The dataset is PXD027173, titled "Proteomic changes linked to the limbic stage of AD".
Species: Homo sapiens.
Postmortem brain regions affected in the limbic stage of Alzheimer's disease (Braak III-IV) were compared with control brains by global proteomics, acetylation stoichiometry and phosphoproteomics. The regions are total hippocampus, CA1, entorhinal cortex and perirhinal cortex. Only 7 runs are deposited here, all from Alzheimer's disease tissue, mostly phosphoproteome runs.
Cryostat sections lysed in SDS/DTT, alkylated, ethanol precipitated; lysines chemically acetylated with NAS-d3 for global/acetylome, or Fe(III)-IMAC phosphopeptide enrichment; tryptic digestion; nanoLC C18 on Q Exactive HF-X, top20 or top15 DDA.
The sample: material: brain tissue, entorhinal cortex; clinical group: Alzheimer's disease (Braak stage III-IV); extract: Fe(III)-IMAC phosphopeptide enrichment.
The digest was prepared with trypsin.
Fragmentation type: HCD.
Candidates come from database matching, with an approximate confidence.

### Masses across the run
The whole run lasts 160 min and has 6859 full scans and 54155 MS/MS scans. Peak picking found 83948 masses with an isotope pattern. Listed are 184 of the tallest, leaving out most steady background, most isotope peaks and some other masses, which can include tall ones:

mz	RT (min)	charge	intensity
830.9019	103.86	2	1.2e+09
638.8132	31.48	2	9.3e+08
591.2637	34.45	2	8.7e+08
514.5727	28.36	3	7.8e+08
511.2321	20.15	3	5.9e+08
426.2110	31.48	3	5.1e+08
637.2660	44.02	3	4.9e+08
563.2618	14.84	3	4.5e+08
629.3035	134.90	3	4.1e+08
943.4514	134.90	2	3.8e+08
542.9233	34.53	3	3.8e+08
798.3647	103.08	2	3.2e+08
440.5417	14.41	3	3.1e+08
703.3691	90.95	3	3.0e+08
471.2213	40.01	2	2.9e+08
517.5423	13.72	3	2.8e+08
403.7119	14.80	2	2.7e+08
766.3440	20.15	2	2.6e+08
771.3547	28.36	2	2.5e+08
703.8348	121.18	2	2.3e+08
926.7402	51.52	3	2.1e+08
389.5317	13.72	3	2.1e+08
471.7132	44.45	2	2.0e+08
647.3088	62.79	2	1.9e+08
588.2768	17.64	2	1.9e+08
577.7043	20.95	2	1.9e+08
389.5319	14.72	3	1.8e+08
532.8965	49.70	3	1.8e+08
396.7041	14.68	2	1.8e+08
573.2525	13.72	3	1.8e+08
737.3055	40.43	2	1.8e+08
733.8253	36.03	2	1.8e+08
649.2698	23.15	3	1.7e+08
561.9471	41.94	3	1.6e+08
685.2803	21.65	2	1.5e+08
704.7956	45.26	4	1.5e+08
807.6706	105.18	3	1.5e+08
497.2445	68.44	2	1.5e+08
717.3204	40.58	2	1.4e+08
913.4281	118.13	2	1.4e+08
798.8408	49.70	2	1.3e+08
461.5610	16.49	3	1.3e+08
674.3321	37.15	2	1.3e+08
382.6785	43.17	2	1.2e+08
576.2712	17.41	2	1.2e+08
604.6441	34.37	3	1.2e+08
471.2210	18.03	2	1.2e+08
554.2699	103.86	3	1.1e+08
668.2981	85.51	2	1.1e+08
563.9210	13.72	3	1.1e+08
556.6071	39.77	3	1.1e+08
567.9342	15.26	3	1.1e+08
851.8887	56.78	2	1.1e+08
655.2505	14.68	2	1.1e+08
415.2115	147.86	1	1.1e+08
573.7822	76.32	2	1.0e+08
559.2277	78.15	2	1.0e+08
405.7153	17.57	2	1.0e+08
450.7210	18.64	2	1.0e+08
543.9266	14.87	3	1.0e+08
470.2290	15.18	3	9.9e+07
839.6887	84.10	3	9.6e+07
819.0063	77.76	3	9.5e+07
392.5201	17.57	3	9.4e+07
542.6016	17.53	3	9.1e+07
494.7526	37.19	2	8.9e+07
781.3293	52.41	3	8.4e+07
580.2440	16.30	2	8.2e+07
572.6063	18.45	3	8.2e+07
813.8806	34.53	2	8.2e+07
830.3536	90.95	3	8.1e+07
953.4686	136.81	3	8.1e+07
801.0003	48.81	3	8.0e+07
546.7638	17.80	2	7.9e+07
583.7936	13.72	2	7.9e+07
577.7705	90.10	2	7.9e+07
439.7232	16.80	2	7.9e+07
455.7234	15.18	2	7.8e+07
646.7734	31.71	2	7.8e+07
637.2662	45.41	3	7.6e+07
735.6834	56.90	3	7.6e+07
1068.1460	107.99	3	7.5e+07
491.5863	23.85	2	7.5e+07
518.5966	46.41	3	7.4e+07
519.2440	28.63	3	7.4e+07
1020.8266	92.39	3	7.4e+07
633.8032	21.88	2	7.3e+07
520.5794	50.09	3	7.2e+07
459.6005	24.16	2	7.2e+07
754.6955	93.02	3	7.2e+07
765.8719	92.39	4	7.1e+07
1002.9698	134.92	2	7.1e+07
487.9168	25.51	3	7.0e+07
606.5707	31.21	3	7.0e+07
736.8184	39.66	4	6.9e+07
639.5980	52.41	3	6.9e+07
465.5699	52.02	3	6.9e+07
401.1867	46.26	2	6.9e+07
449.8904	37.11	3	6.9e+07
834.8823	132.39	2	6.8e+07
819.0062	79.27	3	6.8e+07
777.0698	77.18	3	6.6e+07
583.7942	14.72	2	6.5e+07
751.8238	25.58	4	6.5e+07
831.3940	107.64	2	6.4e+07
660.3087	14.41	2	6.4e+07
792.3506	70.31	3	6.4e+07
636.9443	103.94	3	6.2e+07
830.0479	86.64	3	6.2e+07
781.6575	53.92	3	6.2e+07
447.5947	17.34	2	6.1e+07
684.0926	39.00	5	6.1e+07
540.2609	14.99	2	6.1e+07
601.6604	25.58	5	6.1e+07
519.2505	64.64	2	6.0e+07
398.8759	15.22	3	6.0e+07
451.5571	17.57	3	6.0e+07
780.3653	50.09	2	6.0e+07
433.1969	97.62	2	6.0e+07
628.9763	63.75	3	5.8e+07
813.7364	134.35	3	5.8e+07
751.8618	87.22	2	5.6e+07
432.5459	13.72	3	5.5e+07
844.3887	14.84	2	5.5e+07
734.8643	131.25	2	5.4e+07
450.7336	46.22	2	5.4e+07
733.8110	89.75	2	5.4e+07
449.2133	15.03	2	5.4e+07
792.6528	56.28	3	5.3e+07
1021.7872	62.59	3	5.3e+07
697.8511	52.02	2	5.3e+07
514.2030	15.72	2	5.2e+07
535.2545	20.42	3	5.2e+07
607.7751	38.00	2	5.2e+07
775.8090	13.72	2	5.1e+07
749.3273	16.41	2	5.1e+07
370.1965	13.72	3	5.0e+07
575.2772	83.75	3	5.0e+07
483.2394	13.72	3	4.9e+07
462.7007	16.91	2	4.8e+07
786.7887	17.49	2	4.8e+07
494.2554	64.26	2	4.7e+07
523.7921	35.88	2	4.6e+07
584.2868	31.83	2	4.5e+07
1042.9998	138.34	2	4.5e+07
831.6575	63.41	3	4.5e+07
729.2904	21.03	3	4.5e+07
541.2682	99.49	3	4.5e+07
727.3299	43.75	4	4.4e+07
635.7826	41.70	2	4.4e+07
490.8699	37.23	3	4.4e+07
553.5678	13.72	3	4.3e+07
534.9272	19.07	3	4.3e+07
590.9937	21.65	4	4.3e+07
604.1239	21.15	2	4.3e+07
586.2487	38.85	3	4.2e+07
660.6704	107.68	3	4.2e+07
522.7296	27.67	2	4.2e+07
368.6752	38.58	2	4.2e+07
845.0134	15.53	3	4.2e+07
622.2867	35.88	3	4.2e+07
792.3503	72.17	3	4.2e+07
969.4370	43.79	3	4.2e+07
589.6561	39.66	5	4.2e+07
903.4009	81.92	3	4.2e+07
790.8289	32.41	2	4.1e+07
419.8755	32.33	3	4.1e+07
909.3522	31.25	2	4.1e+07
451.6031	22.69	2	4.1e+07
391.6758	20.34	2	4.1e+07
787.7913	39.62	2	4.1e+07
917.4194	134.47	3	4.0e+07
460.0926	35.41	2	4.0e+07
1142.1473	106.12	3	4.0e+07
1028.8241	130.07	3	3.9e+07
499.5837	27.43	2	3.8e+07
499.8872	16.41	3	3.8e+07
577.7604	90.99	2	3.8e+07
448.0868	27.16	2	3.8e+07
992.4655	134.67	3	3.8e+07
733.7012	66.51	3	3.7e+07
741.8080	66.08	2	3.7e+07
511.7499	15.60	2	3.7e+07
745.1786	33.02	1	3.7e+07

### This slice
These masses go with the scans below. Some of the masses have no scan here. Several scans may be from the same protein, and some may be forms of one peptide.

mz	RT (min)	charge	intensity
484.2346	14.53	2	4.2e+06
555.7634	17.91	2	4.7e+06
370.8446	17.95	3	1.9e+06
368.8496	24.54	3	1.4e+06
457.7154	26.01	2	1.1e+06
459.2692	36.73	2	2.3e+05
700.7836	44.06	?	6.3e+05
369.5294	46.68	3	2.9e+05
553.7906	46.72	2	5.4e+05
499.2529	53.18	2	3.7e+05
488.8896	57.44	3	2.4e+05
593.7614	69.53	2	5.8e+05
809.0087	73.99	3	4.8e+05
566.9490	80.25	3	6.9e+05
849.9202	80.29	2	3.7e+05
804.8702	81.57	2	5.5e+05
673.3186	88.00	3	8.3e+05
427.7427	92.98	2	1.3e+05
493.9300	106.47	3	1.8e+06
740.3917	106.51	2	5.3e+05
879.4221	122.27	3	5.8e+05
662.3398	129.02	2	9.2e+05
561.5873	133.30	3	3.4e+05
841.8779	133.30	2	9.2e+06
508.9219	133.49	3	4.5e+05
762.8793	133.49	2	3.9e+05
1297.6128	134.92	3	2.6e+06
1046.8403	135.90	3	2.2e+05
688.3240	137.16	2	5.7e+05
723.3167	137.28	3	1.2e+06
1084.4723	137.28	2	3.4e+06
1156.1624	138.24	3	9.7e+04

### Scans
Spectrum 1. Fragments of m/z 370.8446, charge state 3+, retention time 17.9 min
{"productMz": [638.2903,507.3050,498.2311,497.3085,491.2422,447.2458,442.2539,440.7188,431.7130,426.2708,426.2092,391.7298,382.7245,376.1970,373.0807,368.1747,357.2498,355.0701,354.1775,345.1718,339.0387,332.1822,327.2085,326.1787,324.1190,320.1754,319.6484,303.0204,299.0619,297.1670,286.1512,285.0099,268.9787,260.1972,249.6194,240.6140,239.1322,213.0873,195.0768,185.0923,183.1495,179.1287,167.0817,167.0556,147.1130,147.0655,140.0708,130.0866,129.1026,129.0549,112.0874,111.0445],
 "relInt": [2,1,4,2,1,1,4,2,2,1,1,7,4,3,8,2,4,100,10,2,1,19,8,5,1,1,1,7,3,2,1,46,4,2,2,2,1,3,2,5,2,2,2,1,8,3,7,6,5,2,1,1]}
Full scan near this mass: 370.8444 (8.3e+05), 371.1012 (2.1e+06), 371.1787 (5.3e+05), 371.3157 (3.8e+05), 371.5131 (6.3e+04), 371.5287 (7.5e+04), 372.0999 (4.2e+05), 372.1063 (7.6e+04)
Top candidate: ETERAS(+79.97)PIK (confidence 0.99)
Identified fragments: 112.0874 = Imm-R-NH3 | 129.1026 = y1-H2O+ | 130.0866 = y1-NH3+ | 147.1130 = y1+ | 179.1287 = y3++ | 213.0873 = b2-H2O+ | 249.6194 = b4-H2O++ | 260.1972 = y2+ | 327.2085 = y6-H3PO4++ | 357.2498 = y3+ | 376.1970 = y6++ | 391.7298 = y7-H3PO4++ | 426.2708 = y4-H3PO4+ | 431.7130 = y7-H2O++ | 440.7188 = y7++ | 442.2539 = y8-H3PO4++ | 491.2422 = y8++ | 497.3085 = y5-H3PO4+ | 498.2311 = b4-H2O+

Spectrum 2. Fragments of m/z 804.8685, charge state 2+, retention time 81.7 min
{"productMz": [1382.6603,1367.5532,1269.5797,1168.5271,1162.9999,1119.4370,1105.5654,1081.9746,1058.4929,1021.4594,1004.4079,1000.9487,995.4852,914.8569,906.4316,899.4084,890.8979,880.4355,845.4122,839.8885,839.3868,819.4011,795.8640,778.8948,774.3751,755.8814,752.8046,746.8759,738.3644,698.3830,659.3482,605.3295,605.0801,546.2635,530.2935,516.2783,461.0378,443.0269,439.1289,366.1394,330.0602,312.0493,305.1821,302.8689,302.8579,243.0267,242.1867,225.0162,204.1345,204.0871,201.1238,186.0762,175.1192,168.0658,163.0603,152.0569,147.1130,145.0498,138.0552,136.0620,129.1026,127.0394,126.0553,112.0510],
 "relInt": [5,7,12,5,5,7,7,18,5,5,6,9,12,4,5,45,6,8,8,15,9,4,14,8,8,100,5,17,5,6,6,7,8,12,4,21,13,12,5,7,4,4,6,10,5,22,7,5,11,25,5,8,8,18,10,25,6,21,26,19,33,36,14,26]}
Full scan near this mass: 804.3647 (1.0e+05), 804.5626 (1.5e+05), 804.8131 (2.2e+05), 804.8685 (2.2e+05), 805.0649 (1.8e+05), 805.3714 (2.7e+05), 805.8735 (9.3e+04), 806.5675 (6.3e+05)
Top candidate: KLTFDSSFS(+79.97)PNTGK (confidence 0.80) or KLTFDSS(+79.97)FSPNTGK (confidence 0.10)
Identified fragments (best match): 129.1026 = y1-H2O+ | 147.1130 = y1+ | 204.1345 = y2+ | 242.1867 = b2+ | 305.1821 = y3+ | 516.2783 = y5+ | 605.3295 = b5+ | 755.8814 = precursor-H3PO4++ | 795.8640 = precursor-H2O++ | 819.4011 = y8-H3PO4+ | 906.4316 = y9-H3PO4+ | 995.4852 = b9-H3PO4+ | 1004.4079 = y9+ | 1021.4594 = y10-H3PO4+ | 1119.4370 = y10+ | 1168.5271 = y11-H3PO4+ | 1269.5797 = y12-H3PO4+ | 1367.5532 = y12+ | 1382.6603 = y13-H3PO4+

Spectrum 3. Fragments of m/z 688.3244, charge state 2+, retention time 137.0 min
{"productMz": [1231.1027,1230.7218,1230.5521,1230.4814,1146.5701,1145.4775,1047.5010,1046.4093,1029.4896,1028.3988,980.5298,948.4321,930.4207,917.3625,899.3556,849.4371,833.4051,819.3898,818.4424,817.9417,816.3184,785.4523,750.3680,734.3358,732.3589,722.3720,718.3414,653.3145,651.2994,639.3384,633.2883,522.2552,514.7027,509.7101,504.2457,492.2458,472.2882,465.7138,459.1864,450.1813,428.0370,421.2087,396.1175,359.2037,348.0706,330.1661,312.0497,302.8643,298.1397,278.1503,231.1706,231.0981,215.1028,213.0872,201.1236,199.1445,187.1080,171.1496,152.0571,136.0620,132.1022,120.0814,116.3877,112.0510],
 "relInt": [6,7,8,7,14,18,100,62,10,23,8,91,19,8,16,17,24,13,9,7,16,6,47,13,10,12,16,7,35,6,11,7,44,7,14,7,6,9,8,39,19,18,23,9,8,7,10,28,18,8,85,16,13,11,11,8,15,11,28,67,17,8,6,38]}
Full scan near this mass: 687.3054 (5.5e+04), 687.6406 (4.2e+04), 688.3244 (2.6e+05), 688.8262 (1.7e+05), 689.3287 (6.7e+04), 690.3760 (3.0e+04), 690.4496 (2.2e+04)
Top candidate: DVT(+79.97)PPPETEVVL (confidence 0.99)
Identified fragments: 132.1022 = y1+ | 171.1496 = VV-CO internal | 187.1080 = a2+ | 199.1445 = VV internal | 213.0872 = ET-H2O internal | 215.1028 = b2+ | 231.0981 = ET internal | 231.1706 = y2+ | 298.1397 = b3-H3PO4+ | 330.1661 = TEV internal | 396.1175 = b3+ | 421.2087 = PPPE internal | 492.2458 = b5-H3PO4+ | 522.2552 = PPPET internal | 639.3384 = precursor-H3PO4++ | 651.2994 = PPPETE internal | 653.3145 = PPETEV internal | 718.3414 = b7-H3PO4+ | 816.3184 = b7+ | 819.3898 = b8-H3PO4+ | 899.3556 = b8-H2O+ | 917.3625 = b8+ | 948.4321 = b9-H3PO4+ | 980.5298 = y9+ | 1028.3988 = b9-H2O+ | 1046.4093 = b9+ | 1047.5010 = b10-H3PO4+ | 1145.4775 = b10+ | 1146.5701 = b11-H3PO4+

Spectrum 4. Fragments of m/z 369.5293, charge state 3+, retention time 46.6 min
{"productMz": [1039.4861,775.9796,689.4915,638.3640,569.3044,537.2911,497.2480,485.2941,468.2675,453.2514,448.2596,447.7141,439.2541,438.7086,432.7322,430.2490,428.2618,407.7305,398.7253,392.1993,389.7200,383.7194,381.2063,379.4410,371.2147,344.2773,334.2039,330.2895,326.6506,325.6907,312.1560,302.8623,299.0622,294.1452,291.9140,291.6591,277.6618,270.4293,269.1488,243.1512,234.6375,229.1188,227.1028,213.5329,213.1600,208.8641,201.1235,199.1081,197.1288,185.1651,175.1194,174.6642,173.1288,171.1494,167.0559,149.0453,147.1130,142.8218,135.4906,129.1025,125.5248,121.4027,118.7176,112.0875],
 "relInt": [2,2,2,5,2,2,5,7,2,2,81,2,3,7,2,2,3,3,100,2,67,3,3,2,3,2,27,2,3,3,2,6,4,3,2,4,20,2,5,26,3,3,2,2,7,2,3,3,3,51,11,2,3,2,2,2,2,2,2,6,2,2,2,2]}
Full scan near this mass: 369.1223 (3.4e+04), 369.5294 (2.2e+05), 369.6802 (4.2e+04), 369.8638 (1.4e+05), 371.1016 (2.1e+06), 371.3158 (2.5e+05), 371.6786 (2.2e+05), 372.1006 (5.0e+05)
Top candidate: LVELS(+79.97)PGRR (confidence 0.99)
Identified fragments: 112.0875 = Imm-R-NH3 | 175.1194 = y1+ | 185.1651 = a2+ | 201.1235 = VE-CO internal | 213.1600 = b2+ | 229.1188 = VE internal | 234.6375 = y4-NH3++ | 243.1512 = y4++ | 277.6618 = y5-H3PO4++ | 326.6506 = y5++ | 334.2039 = y6-H3PO4++ | 371.2147 = y3-NH3+ | 398.7253 = y7-H3PO4++ | 438.7086 = y7-H2O++ | 447.7141 = y7++ | 448.2596 = y8-H3PO4++ | 468.2675 = y4-NH3+ | 485.2941 = y4+ | 497.2480 = y8++

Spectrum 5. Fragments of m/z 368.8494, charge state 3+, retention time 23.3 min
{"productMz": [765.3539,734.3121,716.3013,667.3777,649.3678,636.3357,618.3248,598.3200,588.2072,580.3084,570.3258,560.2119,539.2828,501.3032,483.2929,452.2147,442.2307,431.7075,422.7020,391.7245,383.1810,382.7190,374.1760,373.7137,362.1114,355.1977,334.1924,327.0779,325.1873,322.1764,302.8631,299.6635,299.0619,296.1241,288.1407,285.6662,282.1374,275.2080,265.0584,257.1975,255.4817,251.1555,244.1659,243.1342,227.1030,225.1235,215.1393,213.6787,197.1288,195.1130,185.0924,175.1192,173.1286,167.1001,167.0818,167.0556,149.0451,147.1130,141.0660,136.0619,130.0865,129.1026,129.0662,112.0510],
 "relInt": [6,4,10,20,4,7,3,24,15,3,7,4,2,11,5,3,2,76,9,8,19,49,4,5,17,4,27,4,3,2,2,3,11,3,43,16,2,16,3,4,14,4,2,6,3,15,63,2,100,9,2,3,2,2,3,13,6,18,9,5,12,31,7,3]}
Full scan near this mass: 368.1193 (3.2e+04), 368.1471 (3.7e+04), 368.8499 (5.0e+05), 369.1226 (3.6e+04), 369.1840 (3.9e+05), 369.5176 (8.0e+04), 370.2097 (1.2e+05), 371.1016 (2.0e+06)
Top candidate: ELPPS(+79.97)PEKK (confidence 0.99)
Identified fragments: 129.1026 = y1-H2O+ | 130.0865 = y1-NH3+ | 147.1130 = y1+ | 195.1130 = PP internal | 215.1393 = a2+ | 225.1235 = b2-H2O+ | 227.1030 = PE internal | 243.1342 = b2+ | 251.1555 = y4++ | 257.1975 = y2-H2O+ | 265.0584 = PS(+79.97) internal | 275.2080 = y2+ | 285.6662 = y5-H3PO4++ | 288.1407 = y7+++ | 322.1764 = b3-H2O+ | 334.1924 = y6-H3PO4++ | 355.1977 = PEK internal | 362.1114 = PPS(+79.97) internal | 374.1760 = y6-H2O++ | 382.7190 = y7-H3PO4++ | 383.1810 = y6++ | 422.7020 = y7-H2O++ | 431.7075 = y7++ | 483.2929 = y4-H2O+ | 501.3032 = y4+ | 570.3258 = y5-H3PO4+ | 588.2072 = PPS(+79.97)PE internal | 667.3777 = y6-H3PO4+ | 716.3013 = PPS(+79.97)PEK internal | 765.3539 = y6+

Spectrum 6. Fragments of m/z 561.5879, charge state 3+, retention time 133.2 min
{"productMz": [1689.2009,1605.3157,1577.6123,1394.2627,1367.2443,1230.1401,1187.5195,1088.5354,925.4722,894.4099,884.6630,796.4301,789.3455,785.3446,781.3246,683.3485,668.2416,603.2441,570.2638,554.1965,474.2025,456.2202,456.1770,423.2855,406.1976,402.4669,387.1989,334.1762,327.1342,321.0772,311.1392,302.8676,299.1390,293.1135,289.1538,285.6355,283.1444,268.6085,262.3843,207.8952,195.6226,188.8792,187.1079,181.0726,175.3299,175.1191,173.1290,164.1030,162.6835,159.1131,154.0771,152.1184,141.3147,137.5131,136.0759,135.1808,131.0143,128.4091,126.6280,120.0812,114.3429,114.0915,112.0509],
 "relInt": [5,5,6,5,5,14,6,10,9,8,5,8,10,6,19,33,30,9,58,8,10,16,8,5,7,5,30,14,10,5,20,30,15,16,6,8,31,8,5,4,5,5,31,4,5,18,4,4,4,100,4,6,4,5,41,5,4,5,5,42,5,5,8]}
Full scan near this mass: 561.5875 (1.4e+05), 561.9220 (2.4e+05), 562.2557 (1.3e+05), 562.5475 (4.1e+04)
Top candidate: SVFYYEILNS(+79.97)PDR (confidence 0.99)
Identified fragments: 120.0812 = Imm-F | 136.0759 = Imm-Y | 159.1131 = a2+ | 175.1191 = y1+ | 187.1079 = b2+ | 283.1444 = FY-CO internal | 285.6355 = y5-H3PO4++ | 293.1135 = YE internal | 299.1390 = YY-CO internal | 311.1392 = FY internal | 327.1342 = YY internal | 334.1762 = b3+ | 387.1989 = y3+ | 406.1976 = YEI internal | 456.1770 = YYE internal | 456.2202 = y4-H3PO4+ | 474.2025 = FYY internal | 554.1965 = y4+ | 570.2638 = y5-H3PO4+ | 603.2441 = FYYE internal | 668.2416 = y5+ | 683.3485 = y6-H3PO4+ | 781.3246 = y6+ | 789.3455 = b6+ | 796.4301 = y7-H3PO4+ | 894.4099 = y7+ | 925.4722 = y8-H3PO4+ | 1088.5354 = y9-H3PO4+

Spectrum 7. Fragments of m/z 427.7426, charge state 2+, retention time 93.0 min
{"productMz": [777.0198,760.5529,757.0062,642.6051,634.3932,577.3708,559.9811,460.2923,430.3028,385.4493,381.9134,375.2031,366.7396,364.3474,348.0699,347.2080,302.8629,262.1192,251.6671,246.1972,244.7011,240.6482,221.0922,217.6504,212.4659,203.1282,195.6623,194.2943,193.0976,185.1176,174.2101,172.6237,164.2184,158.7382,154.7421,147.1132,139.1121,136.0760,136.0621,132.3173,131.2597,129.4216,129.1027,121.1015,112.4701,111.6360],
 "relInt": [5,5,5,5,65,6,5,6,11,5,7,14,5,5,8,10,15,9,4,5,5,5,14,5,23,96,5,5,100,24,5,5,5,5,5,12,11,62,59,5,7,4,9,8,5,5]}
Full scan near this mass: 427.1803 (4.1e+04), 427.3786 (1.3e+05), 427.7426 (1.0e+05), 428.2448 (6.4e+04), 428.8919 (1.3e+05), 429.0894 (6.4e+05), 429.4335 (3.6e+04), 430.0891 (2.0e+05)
Top candidate: GYGFGLIK (confidence 0.95)
Identified fragments: 129.1027 = y1-H2O+ | 136.0760 = Imm-Y | 147.1132 = y1+ | 193.0976 = a2+ | 221.0922 = b2+ | 262.1192 = GFG internal | 375.2031 = GFGL internal | 430.3028 = y4+ | 577.3708 = y5+ | 634.3932 = y6+

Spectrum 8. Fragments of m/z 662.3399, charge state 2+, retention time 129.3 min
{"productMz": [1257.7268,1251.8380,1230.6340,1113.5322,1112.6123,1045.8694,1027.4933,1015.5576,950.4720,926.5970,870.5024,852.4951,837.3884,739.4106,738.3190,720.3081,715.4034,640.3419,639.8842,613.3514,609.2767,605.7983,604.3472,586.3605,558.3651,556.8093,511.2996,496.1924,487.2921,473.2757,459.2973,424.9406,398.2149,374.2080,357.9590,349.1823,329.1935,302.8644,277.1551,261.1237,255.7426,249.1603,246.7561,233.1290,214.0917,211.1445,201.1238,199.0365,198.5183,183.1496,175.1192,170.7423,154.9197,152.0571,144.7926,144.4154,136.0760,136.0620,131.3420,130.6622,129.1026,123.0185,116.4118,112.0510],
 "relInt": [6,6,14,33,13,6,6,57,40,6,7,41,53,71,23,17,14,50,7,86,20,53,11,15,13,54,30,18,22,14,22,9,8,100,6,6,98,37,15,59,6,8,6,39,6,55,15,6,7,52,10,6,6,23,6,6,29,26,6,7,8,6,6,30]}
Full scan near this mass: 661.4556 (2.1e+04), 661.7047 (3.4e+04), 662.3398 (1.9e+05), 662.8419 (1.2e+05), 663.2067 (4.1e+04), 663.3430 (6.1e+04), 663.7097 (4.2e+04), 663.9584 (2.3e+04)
Top candidate: LPYLVELS(+79.97)PGR (confidence 0.99)
Identified fragments: 136.0760 = Imm-Y | 175.1192 = y1+ | 183.1496 = a2+ | 211.1445 = b2+ | 233.1290 = PY-CO internal | 249.1603 = YL-CO internal | 261.1237 = PY internal | 277.1551 = YL internal | 329.1935 = y3+ | 374.2080 = b3+ | 398.2149 = y4-H3PO4+ | 459.2973 = a4+ | 473.2757 = PYLV internal | 487.2921 = b4+ | 496.1924 = y4+ | 511.2996 = y5-H3PO4+ | 556.8093 = y10-H3PO4++ | 558.3651 = a5+ | 586.3605 = b5+ | 605.7983 = y10++ | 609.2767 = y5+ | 613.3514 = precursor-H3PO4++ | 640.3419 = y6-H3PO4+ | 715.4034 = b6+ | 720.3081 = y6-H2O+ | 738.3190 = y6+ | 739.4106 = y7-H3PO4+ | 837.3884 = y7+ | 852.4951 = y8-H3PO4+ | 950.4720 = y8+ | 1015.5576 = y9-H3PO4+ | 1112.6123 = y10-H3PO4+ | 1113.5322 = y9+

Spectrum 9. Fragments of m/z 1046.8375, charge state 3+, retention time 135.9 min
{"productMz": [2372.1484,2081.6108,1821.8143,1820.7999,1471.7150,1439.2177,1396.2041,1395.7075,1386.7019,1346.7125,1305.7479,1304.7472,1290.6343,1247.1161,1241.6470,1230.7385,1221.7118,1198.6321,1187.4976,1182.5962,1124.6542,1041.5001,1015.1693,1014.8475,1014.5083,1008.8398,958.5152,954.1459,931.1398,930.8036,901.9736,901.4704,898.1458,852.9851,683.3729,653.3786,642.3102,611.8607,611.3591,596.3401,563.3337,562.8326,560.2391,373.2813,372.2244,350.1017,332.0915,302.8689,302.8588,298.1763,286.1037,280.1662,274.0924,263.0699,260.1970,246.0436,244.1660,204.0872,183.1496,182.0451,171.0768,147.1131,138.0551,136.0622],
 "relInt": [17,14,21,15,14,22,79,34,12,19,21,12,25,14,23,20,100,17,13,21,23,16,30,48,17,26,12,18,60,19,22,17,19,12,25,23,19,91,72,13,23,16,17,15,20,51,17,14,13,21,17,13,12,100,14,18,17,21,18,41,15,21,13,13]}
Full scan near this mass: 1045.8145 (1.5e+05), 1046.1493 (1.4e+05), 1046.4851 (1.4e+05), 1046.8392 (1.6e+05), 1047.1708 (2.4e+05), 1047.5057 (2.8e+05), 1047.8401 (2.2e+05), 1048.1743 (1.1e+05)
Top candidate: DM(+15.99)SPLSETEM(+15.99)ALGKDVT(+79.97)PPPETEVVLIK (confidence 0.85) or other (confidence 0.15)
Identified fragments: 147.1131 = y1+ | 260.1970 = y2+ | 263.0699 = b2+ | 280.1662 = SPL-H2O internal | 286.1037 = b3-CH4SO+ | 298.1763 = SPL internal | 332.0915 = b3-H2O+ | 350.1017 = b3+ | 373.2813 = y3+ | 560.2391 = b5+ | 562.8326 = y10++ | 611.3591 = y11++ | 611.8607 = y11++ M+1 | 901.4704 = y16++ | 901.9736 = y16++ M+1 | 1124.6542 = y10+ | 1221.7118 = y11+ | 1304.7472 = y12-H3PO4+

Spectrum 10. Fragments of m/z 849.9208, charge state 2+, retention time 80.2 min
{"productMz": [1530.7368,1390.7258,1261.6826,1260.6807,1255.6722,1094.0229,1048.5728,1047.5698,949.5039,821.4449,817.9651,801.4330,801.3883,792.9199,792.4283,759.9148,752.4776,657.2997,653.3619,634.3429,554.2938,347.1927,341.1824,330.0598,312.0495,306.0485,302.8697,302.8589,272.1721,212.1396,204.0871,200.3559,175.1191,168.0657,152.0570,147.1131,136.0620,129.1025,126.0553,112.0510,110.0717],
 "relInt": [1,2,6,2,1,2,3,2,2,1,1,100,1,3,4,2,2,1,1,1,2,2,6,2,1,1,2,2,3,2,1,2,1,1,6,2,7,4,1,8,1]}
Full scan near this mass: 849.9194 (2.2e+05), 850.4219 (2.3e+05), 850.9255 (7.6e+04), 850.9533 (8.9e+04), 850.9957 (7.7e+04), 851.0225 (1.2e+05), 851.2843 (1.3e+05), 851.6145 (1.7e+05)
Top candidate: T(+79.97)KENVVQSVTSVAEK (confidence 0.90)
Identified fragments: 129.1025 = y1-H2O+ | 147.1131 = y1+ | 212.1396 = b2-H3PO4+ | 341.1824 = b3-H3PO4+ | 347.1927 = y3+ | 554.2938 = b5-H3PO4+ | 634.3429 = y6+ | 653.3619 = b6-H3PO4+ | 1047.5698 = y10+ | 1260.6807 = y12+

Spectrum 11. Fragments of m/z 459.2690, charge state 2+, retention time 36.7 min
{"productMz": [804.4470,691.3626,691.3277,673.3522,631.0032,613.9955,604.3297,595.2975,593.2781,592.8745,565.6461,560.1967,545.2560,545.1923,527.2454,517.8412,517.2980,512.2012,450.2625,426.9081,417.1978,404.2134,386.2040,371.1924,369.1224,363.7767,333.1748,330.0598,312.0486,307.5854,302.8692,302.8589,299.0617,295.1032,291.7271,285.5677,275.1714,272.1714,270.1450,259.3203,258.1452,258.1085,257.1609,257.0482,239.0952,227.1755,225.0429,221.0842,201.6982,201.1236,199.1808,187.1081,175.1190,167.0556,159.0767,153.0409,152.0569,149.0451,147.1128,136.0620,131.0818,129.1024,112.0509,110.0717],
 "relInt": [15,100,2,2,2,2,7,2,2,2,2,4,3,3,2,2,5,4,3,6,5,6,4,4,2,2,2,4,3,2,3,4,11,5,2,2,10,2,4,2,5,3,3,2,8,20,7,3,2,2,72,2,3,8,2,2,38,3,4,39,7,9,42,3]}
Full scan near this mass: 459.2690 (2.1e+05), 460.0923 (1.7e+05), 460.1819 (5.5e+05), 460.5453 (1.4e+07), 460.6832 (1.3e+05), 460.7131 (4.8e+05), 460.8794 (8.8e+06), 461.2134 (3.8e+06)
Top candidate: IISSIEQK (confidence 0.99)
Identified fragments: 129.1024 = y1-H2O+ | 147.1128 = y1+ | 199.1808 = a2+ | 201.1236 = IS internal | 227.1755 = b2+ | 257.1609 = y2-H2O+ | 258.1085 = EQ internal | 258.1452 = y2-NH3+ | 275.1714 = y2+ | 371.1924 = IEQ internal | 386.2040 = y3-H2O+ | 404.2134 = y3+ | 417.1978 = SSIE internal | 450.2625 = precursor-H2O++ | 517.2980 = y4+ | 604.3297 = y5+ | 673.3522 = y6-H2O+ | 691.3626 = y6+ | 804.4470 = y7+

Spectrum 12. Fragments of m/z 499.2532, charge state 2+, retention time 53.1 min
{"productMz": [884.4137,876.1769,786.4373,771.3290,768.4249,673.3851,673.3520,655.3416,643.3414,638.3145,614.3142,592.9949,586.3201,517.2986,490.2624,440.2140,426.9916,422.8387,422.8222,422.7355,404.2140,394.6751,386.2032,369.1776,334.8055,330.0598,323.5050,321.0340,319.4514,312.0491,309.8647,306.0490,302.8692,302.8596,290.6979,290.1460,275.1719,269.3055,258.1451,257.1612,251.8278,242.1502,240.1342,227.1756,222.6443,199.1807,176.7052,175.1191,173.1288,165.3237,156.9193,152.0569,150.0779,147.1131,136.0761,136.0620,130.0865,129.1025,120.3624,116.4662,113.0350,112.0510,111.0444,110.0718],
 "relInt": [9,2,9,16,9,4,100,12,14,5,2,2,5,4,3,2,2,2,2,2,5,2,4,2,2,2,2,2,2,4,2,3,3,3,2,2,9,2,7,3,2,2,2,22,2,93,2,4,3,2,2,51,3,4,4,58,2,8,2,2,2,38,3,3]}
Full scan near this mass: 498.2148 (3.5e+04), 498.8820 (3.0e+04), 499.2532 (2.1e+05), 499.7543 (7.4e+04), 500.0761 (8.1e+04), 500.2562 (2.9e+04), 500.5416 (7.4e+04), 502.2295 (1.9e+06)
Against scan 11, this peptide measures about 79.97 Da heavier. Shared peaks include scan 11's b2+, y1+, y2+, y3+ and y4+. Shifted by that mass: that scan's y6+ to 771.3290, y7+ to 884.4137.
Top candidate: IISS(+79.97)IEQK (confidence 0.75) or IIS(+79.97)SIEQK (confidence 0.20)
Identified fragments (best match): 129.1025 = y1-H2O+ | 130.0865 = y1-NH3+ | 147.1131 = y1+ | 199.1807 = a2+ | 227.1756 = b2+ | 257.1612 = y2-H2O+ | 258.1451 = y2-NH3+ | 275.1719 = y2+ | 386.2032 = y3-H2O+ | 404.2140 = y3+ | 517.2986 = y4+ | 586.3201 = y5-H3PO4+ | 673.3520 = y6-H3PO4+ | 771.3290 = y6+ | 786.4373 = y7-H3PO4+ | 884.4137 = y7+

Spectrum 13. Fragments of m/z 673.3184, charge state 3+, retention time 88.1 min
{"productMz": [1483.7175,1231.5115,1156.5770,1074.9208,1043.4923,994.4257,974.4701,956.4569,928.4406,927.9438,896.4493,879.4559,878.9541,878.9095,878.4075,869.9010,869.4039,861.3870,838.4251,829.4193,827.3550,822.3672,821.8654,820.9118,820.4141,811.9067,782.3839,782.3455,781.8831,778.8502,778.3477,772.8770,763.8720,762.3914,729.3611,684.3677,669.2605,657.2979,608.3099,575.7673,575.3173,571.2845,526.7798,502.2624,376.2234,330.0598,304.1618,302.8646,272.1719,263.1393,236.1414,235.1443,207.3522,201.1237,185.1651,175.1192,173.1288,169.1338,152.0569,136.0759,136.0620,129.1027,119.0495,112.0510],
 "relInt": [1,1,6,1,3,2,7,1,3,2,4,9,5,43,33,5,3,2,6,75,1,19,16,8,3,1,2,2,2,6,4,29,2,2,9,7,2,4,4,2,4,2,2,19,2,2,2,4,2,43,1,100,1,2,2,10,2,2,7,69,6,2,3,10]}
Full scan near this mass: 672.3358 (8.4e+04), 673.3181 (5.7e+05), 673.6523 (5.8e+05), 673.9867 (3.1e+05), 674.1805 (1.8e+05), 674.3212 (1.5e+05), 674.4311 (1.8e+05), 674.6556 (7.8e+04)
Top candidate: YVLSNQYRPDIS(+79.97)PTER (confidence 0.99)
Identified fragments: 136.0759 = Imm-Y | 173.1288 = LS-CO internal | 175.1192 = y1+ | 201.1237 = LS internal | 235.1443 = a2+ | 263.1393 = b2+ | 304.1618 = y2+ | 376.2234 = b3+ | 502.2624 = y4+ | 526.7798 = y9-H3PO4++ | 571.2845 = y5-H3PO4+ | 575.7673 = y9++ | 608.3099 = y10-H3PO4++ | 657.2979 = y10++ | 669.2605 = y5+ | 684.3677 = y6-H3PO4+ | 729.3611 = y12-H3PO4++ | 772.8770 = y13-H3PO4++ | 778.3477 = y12++ | 778.8502 = y12++ M+1 | 782.3455 = y6+ | 821.8654 = y13++ | 822.3672 = y13++ M+1 | 829.4193 = y14-H3PO4++ | 869.4039 = y14-H2O++ | 869.9010 = y14-NH3++ | 878.4075 = y14++ | 878.9095 = y14++ M+1 | 878.9541 = y15-H3PO4++ | 879.4559 = y15-H3PO4++ M+1 | 896.4493 = y8-H3PO4+ | 927.9438 = y15++ | 928.4406 = y15++ M+1 | 994.4257 = y8+

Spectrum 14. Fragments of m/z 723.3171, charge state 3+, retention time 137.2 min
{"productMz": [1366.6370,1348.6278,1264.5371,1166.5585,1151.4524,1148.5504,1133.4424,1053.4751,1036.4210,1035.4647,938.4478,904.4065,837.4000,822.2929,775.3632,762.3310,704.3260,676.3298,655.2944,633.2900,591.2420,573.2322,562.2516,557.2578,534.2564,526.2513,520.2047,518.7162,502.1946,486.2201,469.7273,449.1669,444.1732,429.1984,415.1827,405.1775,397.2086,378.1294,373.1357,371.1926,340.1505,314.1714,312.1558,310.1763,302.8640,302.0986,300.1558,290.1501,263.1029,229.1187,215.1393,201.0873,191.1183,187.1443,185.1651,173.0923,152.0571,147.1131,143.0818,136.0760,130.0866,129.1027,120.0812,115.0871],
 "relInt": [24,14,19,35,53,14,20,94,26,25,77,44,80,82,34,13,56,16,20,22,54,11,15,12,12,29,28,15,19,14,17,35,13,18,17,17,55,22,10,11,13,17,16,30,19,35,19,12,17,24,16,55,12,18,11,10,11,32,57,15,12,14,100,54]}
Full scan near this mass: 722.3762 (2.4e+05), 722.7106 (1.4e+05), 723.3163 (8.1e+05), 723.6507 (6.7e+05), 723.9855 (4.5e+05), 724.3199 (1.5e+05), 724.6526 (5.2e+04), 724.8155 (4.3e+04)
Top candidate: AAFDDAIAELDTLS(+79.97)EESYK (confidence 0.99)
Identified fragments: 115.0871 = a2+ | 120.0812 = Imm-F | 129.1027 = y1-H2O+ | 130.0866 = y1-NH3+ | 136.0760 = Imm-Y | 143.0818 = b2+ | 147.1131 = y1+ | 173.0923 = AE-CO internal | 187.1443 = TL-CO internal | 201.0873 = AE internal | 215.1393 = TL internal | 229.1187 = LD internal | 263.1029 = FD internal | 290.1501 = b3+ | 300.1558 = DAI internal | 302.0986 = DDA internal | 310.1763 = y2+ | 314.1714 = IAE internal | 371.1926 = DAIA internal | 378.1294 = FDD internal | 397.2086 = y3+ | 405.1775 = b4+ | 415.1827 = DDAI internal | 429.1984 = AELD internal | 449.1669 = AFDD internal | 469.7273 = y8-H3PO4++ | 502.1946 = b5-H2O+ | 518.7162 = y8++ | 520.2047 = b5+ | 526.2513 = y4+ | 573.2322 = b6-H2O+ | 591.2420 = b6+ | 655.2944 = y5+ | 676.3298 = a7+ | 704.3260 = b7+ | 775.3632 = b8+ | 822.2929 = y6+ | 837.4000 = y7-H3PO4+ | 904.4065 = b9+ | 938.4478 = y8-H3PO4+ | 1036.4210 = y8+ | 1053.4751 = y9-H3PO4+ | 1133.4424 = y9-H2O+ | 1151.4524 = y9+ | 1166.5585 = y10-H3PO4+ | 1264.5371 = y10+ | 1366.6370 = y12-H3PO4+

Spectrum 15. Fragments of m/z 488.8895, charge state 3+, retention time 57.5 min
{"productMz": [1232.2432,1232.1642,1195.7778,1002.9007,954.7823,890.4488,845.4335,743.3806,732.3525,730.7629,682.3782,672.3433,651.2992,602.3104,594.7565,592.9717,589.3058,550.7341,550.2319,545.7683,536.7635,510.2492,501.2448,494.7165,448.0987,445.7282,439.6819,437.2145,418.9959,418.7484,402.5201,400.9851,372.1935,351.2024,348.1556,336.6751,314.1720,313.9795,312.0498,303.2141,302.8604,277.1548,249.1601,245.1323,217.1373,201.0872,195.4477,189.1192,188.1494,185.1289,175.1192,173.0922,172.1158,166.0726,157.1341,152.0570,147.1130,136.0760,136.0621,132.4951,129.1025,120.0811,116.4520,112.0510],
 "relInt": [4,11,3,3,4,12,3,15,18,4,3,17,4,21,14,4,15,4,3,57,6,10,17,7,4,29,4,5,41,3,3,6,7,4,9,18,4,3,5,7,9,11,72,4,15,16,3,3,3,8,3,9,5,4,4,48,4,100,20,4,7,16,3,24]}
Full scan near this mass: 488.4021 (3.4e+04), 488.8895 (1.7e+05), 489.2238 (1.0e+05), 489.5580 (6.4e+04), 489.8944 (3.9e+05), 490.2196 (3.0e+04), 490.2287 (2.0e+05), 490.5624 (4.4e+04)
Top candidate: YLAEFAT(+79.97)GNDRK (confidence 0.99)
Identified fragments: 120.0811 = Imm-F | 129.1025 = y1-H2O+ | 136.0760 = Imm-Y | 147.1130 = y1+ | 157.1341 = LA-CO internal | 173.0922 = AE-CO internal | 185.1289 = LA internal | 201.0872 = AE internal | 249.1601 = a2+ | 277.1548 = b2+ | 303.2141 = y2+ | 314.1720 = LAE internal | 336.6751 = y6-H3PO4++ | 348.1556 = AEF internal | 372.1935 = y7-H3PO4++ | 445.7282 = y8-H3PO4++ | 494.7165 = y8++ | 510.2492 = y9-H3PO4++ | 545.7683 = y10-H3PO4++ | 550.2319 = y9-H2O++ | 550.7341 = y9-H2O++ M+1 | 589.3058 = y5+ | 594.7565 = y10++ | 602.3104 = y11-H3PO4++ | 651.2992 = y11++ | 672.3433 = y6-H3PO4+ | 743.3806 = y7-H3PO4+ | 890.4488 = y8-H3PO4+

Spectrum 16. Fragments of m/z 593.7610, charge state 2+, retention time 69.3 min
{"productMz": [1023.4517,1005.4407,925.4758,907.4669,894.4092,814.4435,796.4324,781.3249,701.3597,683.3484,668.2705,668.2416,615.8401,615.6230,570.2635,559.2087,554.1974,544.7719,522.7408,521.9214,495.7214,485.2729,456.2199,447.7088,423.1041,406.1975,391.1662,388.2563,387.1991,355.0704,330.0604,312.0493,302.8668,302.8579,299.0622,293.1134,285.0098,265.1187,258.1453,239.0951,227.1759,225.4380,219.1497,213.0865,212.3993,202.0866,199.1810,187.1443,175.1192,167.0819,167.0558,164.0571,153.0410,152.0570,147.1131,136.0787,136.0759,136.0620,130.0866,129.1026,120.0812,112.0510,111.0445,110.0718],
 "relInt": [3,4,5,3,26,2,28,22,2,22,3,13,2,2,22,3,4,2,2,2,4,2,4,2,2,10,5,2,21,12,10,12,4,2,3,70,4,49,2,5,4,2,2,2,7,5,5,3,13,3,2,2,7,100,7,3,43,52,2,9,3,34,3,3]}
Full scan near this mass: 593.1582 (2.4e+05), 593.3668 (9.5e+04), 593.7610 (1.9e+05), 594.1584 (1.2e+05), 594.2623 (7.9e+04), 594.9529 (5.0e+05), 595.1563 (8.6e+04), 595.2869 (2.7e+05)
Compared with scan 6, the neutral mass is about 496.23 Da lighter. Shared peaks include scan 6's y1+, y3+, y4+, y5+, y6+ and y7+. Moved by the same mass: scan 6's b6+ to 293.1134 (b2+ here).
Top candidate: YEILNS(+79.97)PDR (confidence 0.99)
Identified fragments: 136.0759 = Imm-Y | 175.1192 = y1+ | 199.1810 = IL-CO internal | 213.0865 = PD internal | 227.1759 = IL internal | 265.1187 = a2+ | 293.1134 = b2+ | 387.1991 = y3+ | 391.1662 = y6++ | 406.1975 = b3+ | 447.7088 = y7++ | 456.2199 = y4-H3PO4+ | 544.7719 = precursor-H3PO4++ | 554.1974 = y4+ | 570.2635 = y5-H3PO4+ | 668.2416 = y5+ | 683.3484 = y6-H3PO4+ | 781.3249 = y6+ | 796.4324 = y7-H3PO4+ | 894.4092 = y7+ | 925.4758 = y8-H3PO4+ | 1005.4407 = y8-H2O+ | 1023.4517 = y8+

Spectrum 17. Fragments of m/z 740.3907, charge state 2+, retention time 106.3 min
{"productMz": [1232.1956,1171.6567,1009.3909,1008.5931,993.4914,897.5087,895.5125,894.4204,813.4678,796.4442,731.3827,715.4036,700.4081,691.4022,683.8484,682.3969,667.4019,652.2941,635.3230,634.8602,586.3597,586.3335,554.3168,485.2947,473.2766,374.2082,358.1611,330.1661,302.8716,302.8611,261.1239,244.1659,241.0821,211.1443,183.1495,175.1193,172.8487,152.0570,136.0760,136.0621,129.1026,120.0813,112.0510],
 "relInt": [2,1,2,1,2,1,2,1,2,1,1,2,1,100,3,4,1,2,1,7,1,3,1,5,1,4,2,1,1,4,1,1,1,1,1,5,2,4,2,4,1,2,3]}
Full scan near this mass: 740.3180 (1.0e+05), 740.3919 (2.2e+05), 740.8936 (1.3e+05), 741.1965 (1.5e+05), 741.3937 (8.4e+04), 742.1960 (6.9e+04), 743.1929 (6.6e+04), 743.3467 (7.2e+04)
Relative to scan 8, this peptide measures about 156.10 Da heavier. Recurring here: that scan's b2+, b3+, b5+, b6+ and y1+. Shifted by that mass, divided by the ion's charge: that scan's y3+ to 485.2947 (y4+ here), y4+ to 652.2941 (y5+ here), y6+ to 894.4204 (y7+ here), y7+ to 993.4914 (y8+ here), y10++ to 683.8484 (y11++ here).
Top candidate: LPYLVELS(+79.97)PGRR (confidence 0.99)
Identified fragments: 136.0760 = Imm-Y | 175.1193 = y1+ | 183.1495 = a2+ | 211.1443 = b2+ | 261.1239 = PY internal | 374.2082 = b3+ | 473.2766 = PYLV internal | 485.2947 = y4+ | 554.3168 = y5-H3PO4+ | 586.3335 = y10-H3PO4++ | 586.3597 = b5+ | 634.8602 = y11-H3PO4++ | 635.3230 = y10++ | 652.2941 = y5+ | 667.4019 = y6-H3PO4+ | 683.8484 = y11++ | 691.4022 = precursor-H3PO4++ | 715.4036 = b6+ | 731.3827 = precursor-H2O++ | 796.4442 = y7-H3PO4+ | 894.4204 = y7+ | 895.5125 = y8-H3PO4+ | 897.5087 = b8-H3PO4+ | 993.4914 = y8+ | 1008.5931 = y9-H3PO4+ | 1171.6567 = y10-H3PO4+

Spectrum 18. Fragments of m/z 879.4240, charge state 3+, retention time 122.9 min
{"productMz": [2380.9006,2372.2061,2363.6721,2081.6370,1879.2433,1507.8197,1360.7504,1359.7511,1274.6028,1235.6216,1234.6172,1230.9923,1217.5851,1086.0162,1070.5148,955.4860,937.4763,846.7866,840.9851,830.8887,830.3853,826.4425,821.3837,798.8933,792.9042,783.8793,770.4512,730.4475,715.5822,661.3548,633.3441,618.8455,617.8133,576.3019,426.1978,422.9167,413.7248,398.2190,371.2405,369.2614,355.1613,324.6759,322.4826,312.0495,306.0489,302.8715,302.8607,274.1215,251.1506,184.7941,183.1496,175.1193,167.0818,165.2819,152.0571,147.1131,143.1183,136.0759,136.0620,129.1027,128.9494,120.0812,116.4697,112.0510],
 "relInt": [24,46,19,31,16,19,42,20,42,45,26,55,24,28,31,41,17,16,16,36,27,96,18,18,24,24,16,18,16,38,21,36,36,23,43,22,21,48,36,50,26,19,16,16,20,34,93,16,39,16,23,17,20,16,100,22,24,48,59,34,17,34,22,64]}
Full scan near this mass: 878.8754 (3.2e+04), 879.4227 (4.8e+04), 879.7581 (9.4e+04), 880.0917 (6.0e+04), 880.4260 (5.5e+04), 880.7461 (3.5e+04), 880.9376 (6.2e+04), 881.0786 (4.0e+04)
Top candidate: VLRPPGGGS(+79.97)NFSLGFDEPTEQPVR (confidence 0.60) or VLRPPGGGSNFS(+79.97)LGFDEPTEQPVR (confidence 0.30)
Identified fragments (best match): 120.0812 = Imm-F | 175.1193 = y1+ | 355.1613 = EQP internal | 369.2614 = b3+ | 371.2405 = y3+ | 413.7248 = y7++ | 576.3019 = b12-H3PO4++ | 661.3548 = b14-H3PO4++ | 783.8793 = b15++ | 826.4425 = y7+ | 937.4763 = y8-H2O+ | 955.4860 = y8+ | 1070.5148 = y9+ | 1217.5851 = y10+ | 1274.6028 = y11+

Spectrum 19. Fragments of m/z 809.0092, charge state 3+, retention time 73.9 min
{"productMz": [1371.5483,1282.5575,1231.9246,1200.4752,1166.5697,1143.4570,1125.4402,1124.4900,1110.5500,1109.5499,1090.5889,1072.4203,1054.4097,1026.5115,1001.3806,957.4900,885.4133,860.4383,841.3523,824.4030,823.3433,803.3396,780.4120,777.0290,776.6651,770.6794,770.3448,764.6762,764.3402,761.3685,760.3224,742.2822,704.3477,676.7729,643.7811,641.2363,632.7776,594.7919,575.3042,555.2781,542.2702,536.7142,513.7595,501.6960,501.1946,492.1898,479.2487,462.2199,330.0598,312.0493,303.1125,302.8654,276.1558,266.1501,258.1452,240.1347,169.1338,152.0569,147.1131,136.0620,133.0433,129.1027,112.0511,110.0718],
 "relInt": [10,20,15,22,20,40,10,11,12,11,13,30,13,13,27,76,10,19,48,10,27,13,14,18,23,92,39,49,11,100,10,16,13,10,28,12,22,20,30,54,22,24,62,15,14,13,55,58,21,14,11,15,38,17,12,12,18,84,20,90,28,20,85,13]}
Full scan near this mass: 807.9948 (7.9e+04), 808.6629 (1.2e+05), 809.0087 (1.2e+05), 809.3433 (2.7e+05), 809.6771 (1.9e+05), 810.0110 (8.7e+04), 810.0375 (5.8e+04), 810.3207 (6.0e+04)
Top candidate: EMEHNTVC(+57.02)AAGTS(+79.97)PVGEIGEEK (confidence 0.99)
Identified fragments: 110.0718 = Imm-H | 129.1027 = y1-H2O+ | 133.0433 = Imm-C(cam) | 147.1131 = y1+ | 258.1452 = y2-H2O+ | 276.1558 = y2+ | 303.1125 = C(+57.02)AA internal | 462.2199 = y4+ | 479.2487 = y9++ | 492.1898 = b8-H2O++ | 501.1946 = b8++ | 501.6960 = b8++ M+1 | 513.7595 = y10-H3PO4++ | 536.7142 = b9++ | 575.3042 = y5+ | 632.7776 = y12-H2O++ | 641.2363 = b5+ | 704.3477 = y6+ | 742.2822 = b6+ | 761.3685 = y7+ | 803.3396 = precursor-NH3+++ | 823.3433 = b7-H2O+ | 841.3523 = b7+ | 860.4383 = y8+ | 957.4900 = y9+ | 1001.3806 = b8+ | 1026.5115 = y10-H3PO4+ | 1054.4097 = b9-H2O+ | 1072.4203 = b9+ | 1124.4900 = y10+ | 1125.4402 = b10-H2O+ | 1143.4570 = b10+ | 1200.4752 = b11+ | 1282.5575 = y12+

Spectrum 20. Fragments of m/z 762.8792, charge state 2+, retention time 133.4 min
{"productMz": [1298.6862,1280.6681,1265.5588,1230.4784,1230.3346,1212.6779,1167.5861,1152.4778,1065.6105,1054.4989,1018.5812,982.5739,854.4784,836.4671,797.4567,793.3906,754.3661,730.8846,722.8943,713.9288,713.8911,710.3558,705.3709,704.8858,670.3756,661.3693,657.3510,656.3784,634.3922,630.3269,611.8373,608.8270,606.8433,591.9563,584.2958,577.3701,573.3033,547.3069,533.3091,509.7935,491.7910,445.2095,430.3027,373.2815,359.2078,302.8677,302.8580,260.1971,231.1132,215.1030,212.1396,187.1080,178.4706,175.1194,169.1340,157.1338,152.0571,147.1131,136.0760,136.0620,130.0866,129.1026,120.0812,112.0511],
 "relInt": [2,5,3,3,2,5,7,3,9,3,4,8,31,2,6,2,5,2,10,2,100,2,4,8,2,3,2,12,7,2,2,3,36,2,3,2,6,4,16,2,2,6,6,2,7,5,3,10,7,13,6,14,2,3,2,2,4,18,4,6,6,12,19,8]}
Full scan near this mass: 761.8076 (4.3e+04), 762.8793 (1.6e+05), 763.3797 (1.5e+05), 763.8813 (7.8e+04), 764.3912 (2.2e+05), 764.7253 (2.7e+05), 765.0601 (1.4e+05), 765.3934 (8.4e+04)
Relative to scan 7, the neutral mass is about 670.27 Da heavier. The peaks in common include that scan's y1+, y4+, y5+ and y6+.
Top candidate: DVFT(+79.97)KGYGFGLIK (confidence 0.99)
Identified fragments: 120.0812 = Imm-F | 129.1026 = y1-H2O+ | 130.0866 = y1-NH3+ | 136.0760 = Imm-Y | 147.1131 = y1+ | 187.1080 = a2+ | 215.1030 = b2+ | 260.1971 = y2+ | 373.2815 = y3+ | 430.3027 = y4+ | 445.2095 = b4-H3PO4+ | 491.7910 = y9++ | 533.3091 = y10-H3PO4++ | 573.3033 = b5-H3PO4+ | 577.3701 = y5+ | 584.2958 = b11-H3PO4++ | 606.8433 = y11-H3PO4++ | 630.3269 = b6-H3PO4+ | 634.3922 = y6+ | 656.3784 = y12-H3PO4++ | 705.3709 = y12++ | 713.8911 = precursor-H3PO4++ | 754.3661 = precursor-NH3++ | 793.3906 = b7-H3PO4+ | 797.4567 = y7+ | 854.4784 = y8+ | 982.5739 = y9+ | 1054.4989 = b10-H3PO4+ | 1065.6105 = y10-H3PO4+ | 1152.4778 = b10+ | 1167.5861 = b11-H3PO4+ | 1212.6779 = y11-H3PO4+ | 1265.5588 = b11+ | 1280.6681 = b12-H3PO4+

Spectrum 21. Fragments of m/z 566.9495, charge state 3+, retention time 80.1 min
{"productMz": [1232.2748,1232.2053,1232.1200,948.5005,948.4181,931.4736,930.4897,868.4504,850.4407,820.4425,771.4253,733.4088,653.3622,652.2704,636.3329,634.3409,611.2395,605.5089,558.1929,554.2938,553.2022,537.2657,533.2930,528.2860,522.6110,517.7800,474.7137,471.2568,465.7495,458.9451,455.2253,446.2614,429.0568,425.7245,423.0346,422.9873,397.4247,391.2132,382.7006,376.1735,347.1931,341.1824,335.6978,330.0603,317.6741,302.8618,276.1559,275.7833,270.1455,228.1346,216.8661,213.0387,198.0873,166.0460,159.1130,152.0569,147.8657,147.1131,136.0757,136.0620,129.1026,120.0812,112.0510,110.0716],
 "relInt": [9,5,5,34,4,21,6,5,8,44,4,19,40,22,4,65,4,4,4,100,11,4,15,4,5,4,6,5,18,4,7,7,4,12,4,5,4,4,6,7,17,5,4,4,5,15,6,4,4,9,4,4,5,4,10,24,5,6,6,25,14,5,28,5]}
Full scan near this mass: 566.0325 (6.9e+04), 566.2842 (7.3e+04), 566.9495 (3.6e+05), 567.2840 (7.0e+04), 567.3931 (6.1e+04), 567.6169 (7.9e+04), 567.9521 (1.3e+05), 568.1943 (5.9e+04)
Same neutral mass as scan 10, at another charge and at about the same time. The peaks in common include that scan's y1+, y3+ and y6+.
Top candidate: T(+79.97)KENVVQSVTSVAEK (confidence 0.99)
Identified fragments: 129.1026 = y1-H2O+ | 147.1131 = y1+ | 228.1346 = VQ internal | 276.1559 = y2+ | 317.6741 = y6++ | 341.1824 = b3-H3PO4+ | 347.1931 = y3+ | 376.1735 = b6++ | 391.2132 = b7-H3PO4++ | 446.2614 = y4+ | 455.2253 = b4-H3PO4+ | 465.7495 = y9-H2O++ | 471.2568 = KENV internal | 474.7137 = b8-H2O++ | 533.2930 = y5+ | 553.2022 = b4+ | 554.2938 = b5-H3PO4+ | 634.3409 = y6+ | 652.2704 = b5+ | 653.3622 = b6-H3PO4+ | 733.4088 = y7+ | 820.4425 = y8+ | 868.4504 = b8-H3PO4+ | 930.4897 = y9-H2O+ | 931.4736 = y9-NH3+ | 948.4181 = b8-H2O+ | 948.5005 = y9+

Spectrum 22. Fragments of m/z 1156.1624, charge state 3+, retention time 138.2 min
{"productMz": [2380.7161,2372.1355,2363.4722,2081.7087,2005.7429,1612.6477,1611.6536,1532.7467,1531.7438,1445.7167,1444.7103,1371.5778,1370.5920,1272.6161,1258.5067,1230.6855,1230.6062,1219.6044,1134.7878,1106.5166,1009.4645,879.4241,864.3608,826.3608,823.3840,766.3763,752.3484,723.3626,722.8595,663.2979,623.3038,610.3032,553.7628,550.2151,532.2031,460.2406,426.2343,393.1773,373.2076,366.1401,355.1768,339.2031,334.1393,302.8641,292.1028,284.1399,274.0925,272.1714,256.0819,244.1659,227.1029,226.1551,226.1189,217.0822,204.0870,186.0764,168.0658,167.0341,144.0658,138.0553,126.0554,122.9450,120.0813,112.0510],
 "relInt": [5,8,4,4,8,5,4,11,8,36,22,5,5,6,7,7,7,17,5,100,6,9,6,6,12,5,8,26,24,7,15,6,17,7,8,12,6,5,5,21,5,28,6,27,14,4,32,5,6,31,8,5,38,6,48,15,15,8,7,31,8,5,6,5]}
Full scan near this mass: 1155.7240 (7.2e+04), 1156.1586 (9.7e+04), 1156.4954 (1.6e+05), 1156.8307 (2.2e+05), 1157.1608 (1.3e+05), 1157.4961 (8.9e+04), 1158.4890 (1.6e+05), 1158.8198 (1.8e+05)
Top candidate: SEGFELYNNSTQN(+0.98)GS(+79.97)PESPQLPWAEYSEPK (confidence 0.60) or SEGFELYNN(+0.98)STQNGS(+79.97)PESPQLPWAEYSEPK (confidence 0.15) or SEGFELYN(+0.98)NSTQNGS(+79.97)PESPQLPWAEYSEPK (confidence 0.10) or other (confidence 0.15)
Identified fragments (best match): 120.0813 = Imm-F | 217.0822 = b2+ | 226.1189 = PQ internal | 226.1551 = y2-H2O+ | 227.1029 = PE internal | 244.1659 = y2+ | 284.1399 = PW internal | 334.1393 = EGF internal | 339.2031 = PQL internal | 355.1768 = PWA internal | 373.2076 = y3+ | 426.2343 = SPQL internal | 460.2406 = y4+ | 532.2031 = b5-H2O+ | 550.2151 = b5+ | 553.7628 = y9++ | 610.3032 = y10++ | 623.3038 = y5+ | 663.2979 = b6+ | 722.8595 = y12++ | 723.3626 = y12++ M+1 | 752.3484 = y6+ | 766.3763 = y13++ | 823.3840 = y7+ | 826.3608 = b7+ | 879.4241 = y15++ | 1009.4645 = y8+ | 1106.5166 = y9+ | 1219.6044 = y10+ | 1370.5920 = b12+ | 1444.7103 = y12+ | 1445.7167 = y12+ M+1 | 1531.7438 = y13+ | 1532.7467 = y13+ M+1 | 1611.6536 = b15-H3PO4+ | 1612.6477 = b15-H3PO4+ M+1 | 2005.7429 = b18-NH3+

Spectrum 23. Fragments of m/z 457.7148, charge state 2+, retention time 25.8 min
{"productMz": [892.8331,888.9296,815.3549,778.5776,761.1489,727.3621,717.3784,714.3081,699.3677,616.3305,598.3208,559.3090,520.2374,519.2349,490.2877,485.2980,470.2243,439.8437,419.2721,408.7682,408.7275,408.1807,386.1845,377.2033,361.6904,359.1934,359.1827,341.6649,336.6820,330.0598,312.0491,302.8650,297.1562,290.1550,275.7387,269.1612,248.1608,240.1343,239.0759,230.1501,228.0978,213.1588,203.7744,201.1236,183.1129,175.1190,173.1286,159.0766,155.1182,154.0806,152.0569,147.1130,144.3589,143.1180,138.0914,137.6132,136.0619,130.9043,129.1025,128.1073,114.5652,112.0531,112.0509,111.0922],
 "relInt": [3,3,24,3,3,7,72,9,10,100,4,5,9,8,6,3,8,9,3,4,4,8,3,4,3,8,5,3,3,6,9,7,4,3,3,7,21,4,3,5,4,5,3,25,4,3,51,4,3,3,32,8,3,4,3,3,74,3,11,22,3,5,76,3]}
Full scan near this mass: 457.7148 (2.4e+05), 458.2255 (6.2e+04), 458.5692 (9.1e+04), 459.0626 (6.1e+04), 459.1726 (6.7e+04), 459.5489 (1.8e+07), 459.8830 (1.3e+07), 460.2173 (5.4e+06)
Top candidate: VTGS(+79.97)LETK (confidence 0.99)
Identified fragments: 129.1025 = y1-H2O+ | 147.1130 = y1+ | 159.0766 = TG internal | 173.1286 = a2+ | 183.1129 = b2-H2O+ | 201.1236 = b2+ | 230.1501 = a3+ | 240.1343 = b3-H2O+ | 248.1608 = y2+ | 359.1934 = y3-H2O+ | 377.2033 = y3+ | 408.1807 = y7++ | 408.7275 = precursor-H3PO4++ | 490.2877 = y4+ | 559.3090 = y5-H3PO4+ | 616.3305 = y6-H3PO4+ | 714.3081 = y6+ | 717.3784 = y7-H3PO4+ | 815.3549 = y7+

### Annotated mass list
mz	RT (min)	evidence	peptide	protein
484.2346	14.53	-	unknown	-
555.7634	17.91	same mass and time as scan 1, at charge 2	ETERAS(+79.97)PIK	MAP4
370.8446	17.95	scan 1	ETERAS(+79.97)PIK	MAP4
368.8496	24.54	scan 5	ELPPS(+79.97)PEKK	MAP4
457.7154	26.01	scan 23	VTGS(+79.97)LETK	VDAC1
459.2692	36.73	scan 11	IISSIEQK	YWHAE
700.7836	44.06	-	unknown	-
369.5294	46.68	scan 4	LVELS(+79.97)PGRR	AFDN
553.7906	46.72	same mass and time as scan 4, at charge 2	LVELS(+79.97)PGRR	AFDN
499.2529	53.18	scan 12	IISS(+79.97)IEQK (site uncertain)	YWHAE
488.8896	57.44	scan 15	YLAEFAT(+79.97)GNDRK	YWHAE
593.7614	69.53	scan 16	YEILNS(+79.97)PDR	YWHAE
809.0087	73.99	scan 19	EMEHNTVC(+57.02)AAGTS(+79.97)PVGEIGEEK	SON
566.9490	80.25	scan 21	T(+79.97)KENVVQSVTSVAEK	SNCG
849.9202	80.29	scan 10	T(+79.97)KENVVQSVTSVAEK	SNCG
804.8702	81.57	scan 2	KLTFDSSFS(+79.97)PNTGK (site uncertain)	VDAC1
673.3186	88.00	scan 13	YVLSNQYRPDIS(+79.97)PTER	AFDN
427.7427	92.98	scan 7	GYGFGLIK	VDAC1
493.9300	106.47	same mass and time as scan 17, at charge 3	LPYLVELS(+79.97)PGRR	AFDN
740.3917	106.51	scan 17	LPYLVELS(+79.97)PGRR	AFDN
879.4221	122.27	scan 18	VLRPPGGGS(+79.97)NFSLGFDEPTEQPVR (site uncertain)	JPT1
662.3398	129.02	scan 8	LPYLVELS(+79.97)PGR	AFDN
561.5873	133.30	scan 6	SVFYYEILNS(+79.97)PDR	YWHAE
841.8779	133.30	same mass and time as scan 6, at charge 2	SVFYYEILNS(+79.97)PDR	YWHAE
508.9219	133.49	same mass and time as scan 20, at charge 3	DVFT(+79.97)KGYGFGLIK	VDAC1
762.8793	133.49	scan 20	DVFT(+79.97)KGYGFGLIK	VDAC1
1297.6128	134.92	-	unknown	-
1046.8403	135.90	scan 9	DM(+15.99)SPLSETEM(+15.99)ALGKDVT(+79.97)PPPETEVVLIK	MAP4
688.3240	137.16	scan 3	DVT(+79.97)PPPETEVVL	MAP4
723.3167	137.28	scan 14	AAFDDAIAELDTLS(+79.97)EESYK	YWHAE
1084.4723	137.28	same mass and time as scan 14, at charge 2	AAFDDAIAELDTLS(+79.97)EESYK	YWHAE
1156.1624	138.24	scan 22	SEGFELYNNSTQN(+0.98)GS(+79.97)PESPQLPWAEYSEPK (uncertain)	AFDN

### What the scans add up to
- Scans 1, 3, 5 and 9: 4 peptides of Microtubule-associated protein 4 (MAP4, P27816). These scans cover residues 353-361, 505-532 and 692-700 of its 1152 residues.
- Scans 2, 7, 20 and 23: 4 peptides of Non-selective voltage-gated ion channel VDAC1 (VDAC1, P21796). These scans cover residues 16-28, 54-61 and 96-109 of its 283 residues.
- Scans 4, 8, 13, 17 and 22: 5 peptides of Afadin (AFDN, P55196). These scans cover residues 384-395, 644-659 and 1126-1155 of its 1824 residues.
- Scans 6, 11, 12, 14, 15 and 16: 5 peptides of 14-3-3 protein epsilon (YWHAE, P62258). These scans cover residues 62-69, 131-142, 178-190 and 197-215 of its 255 residues.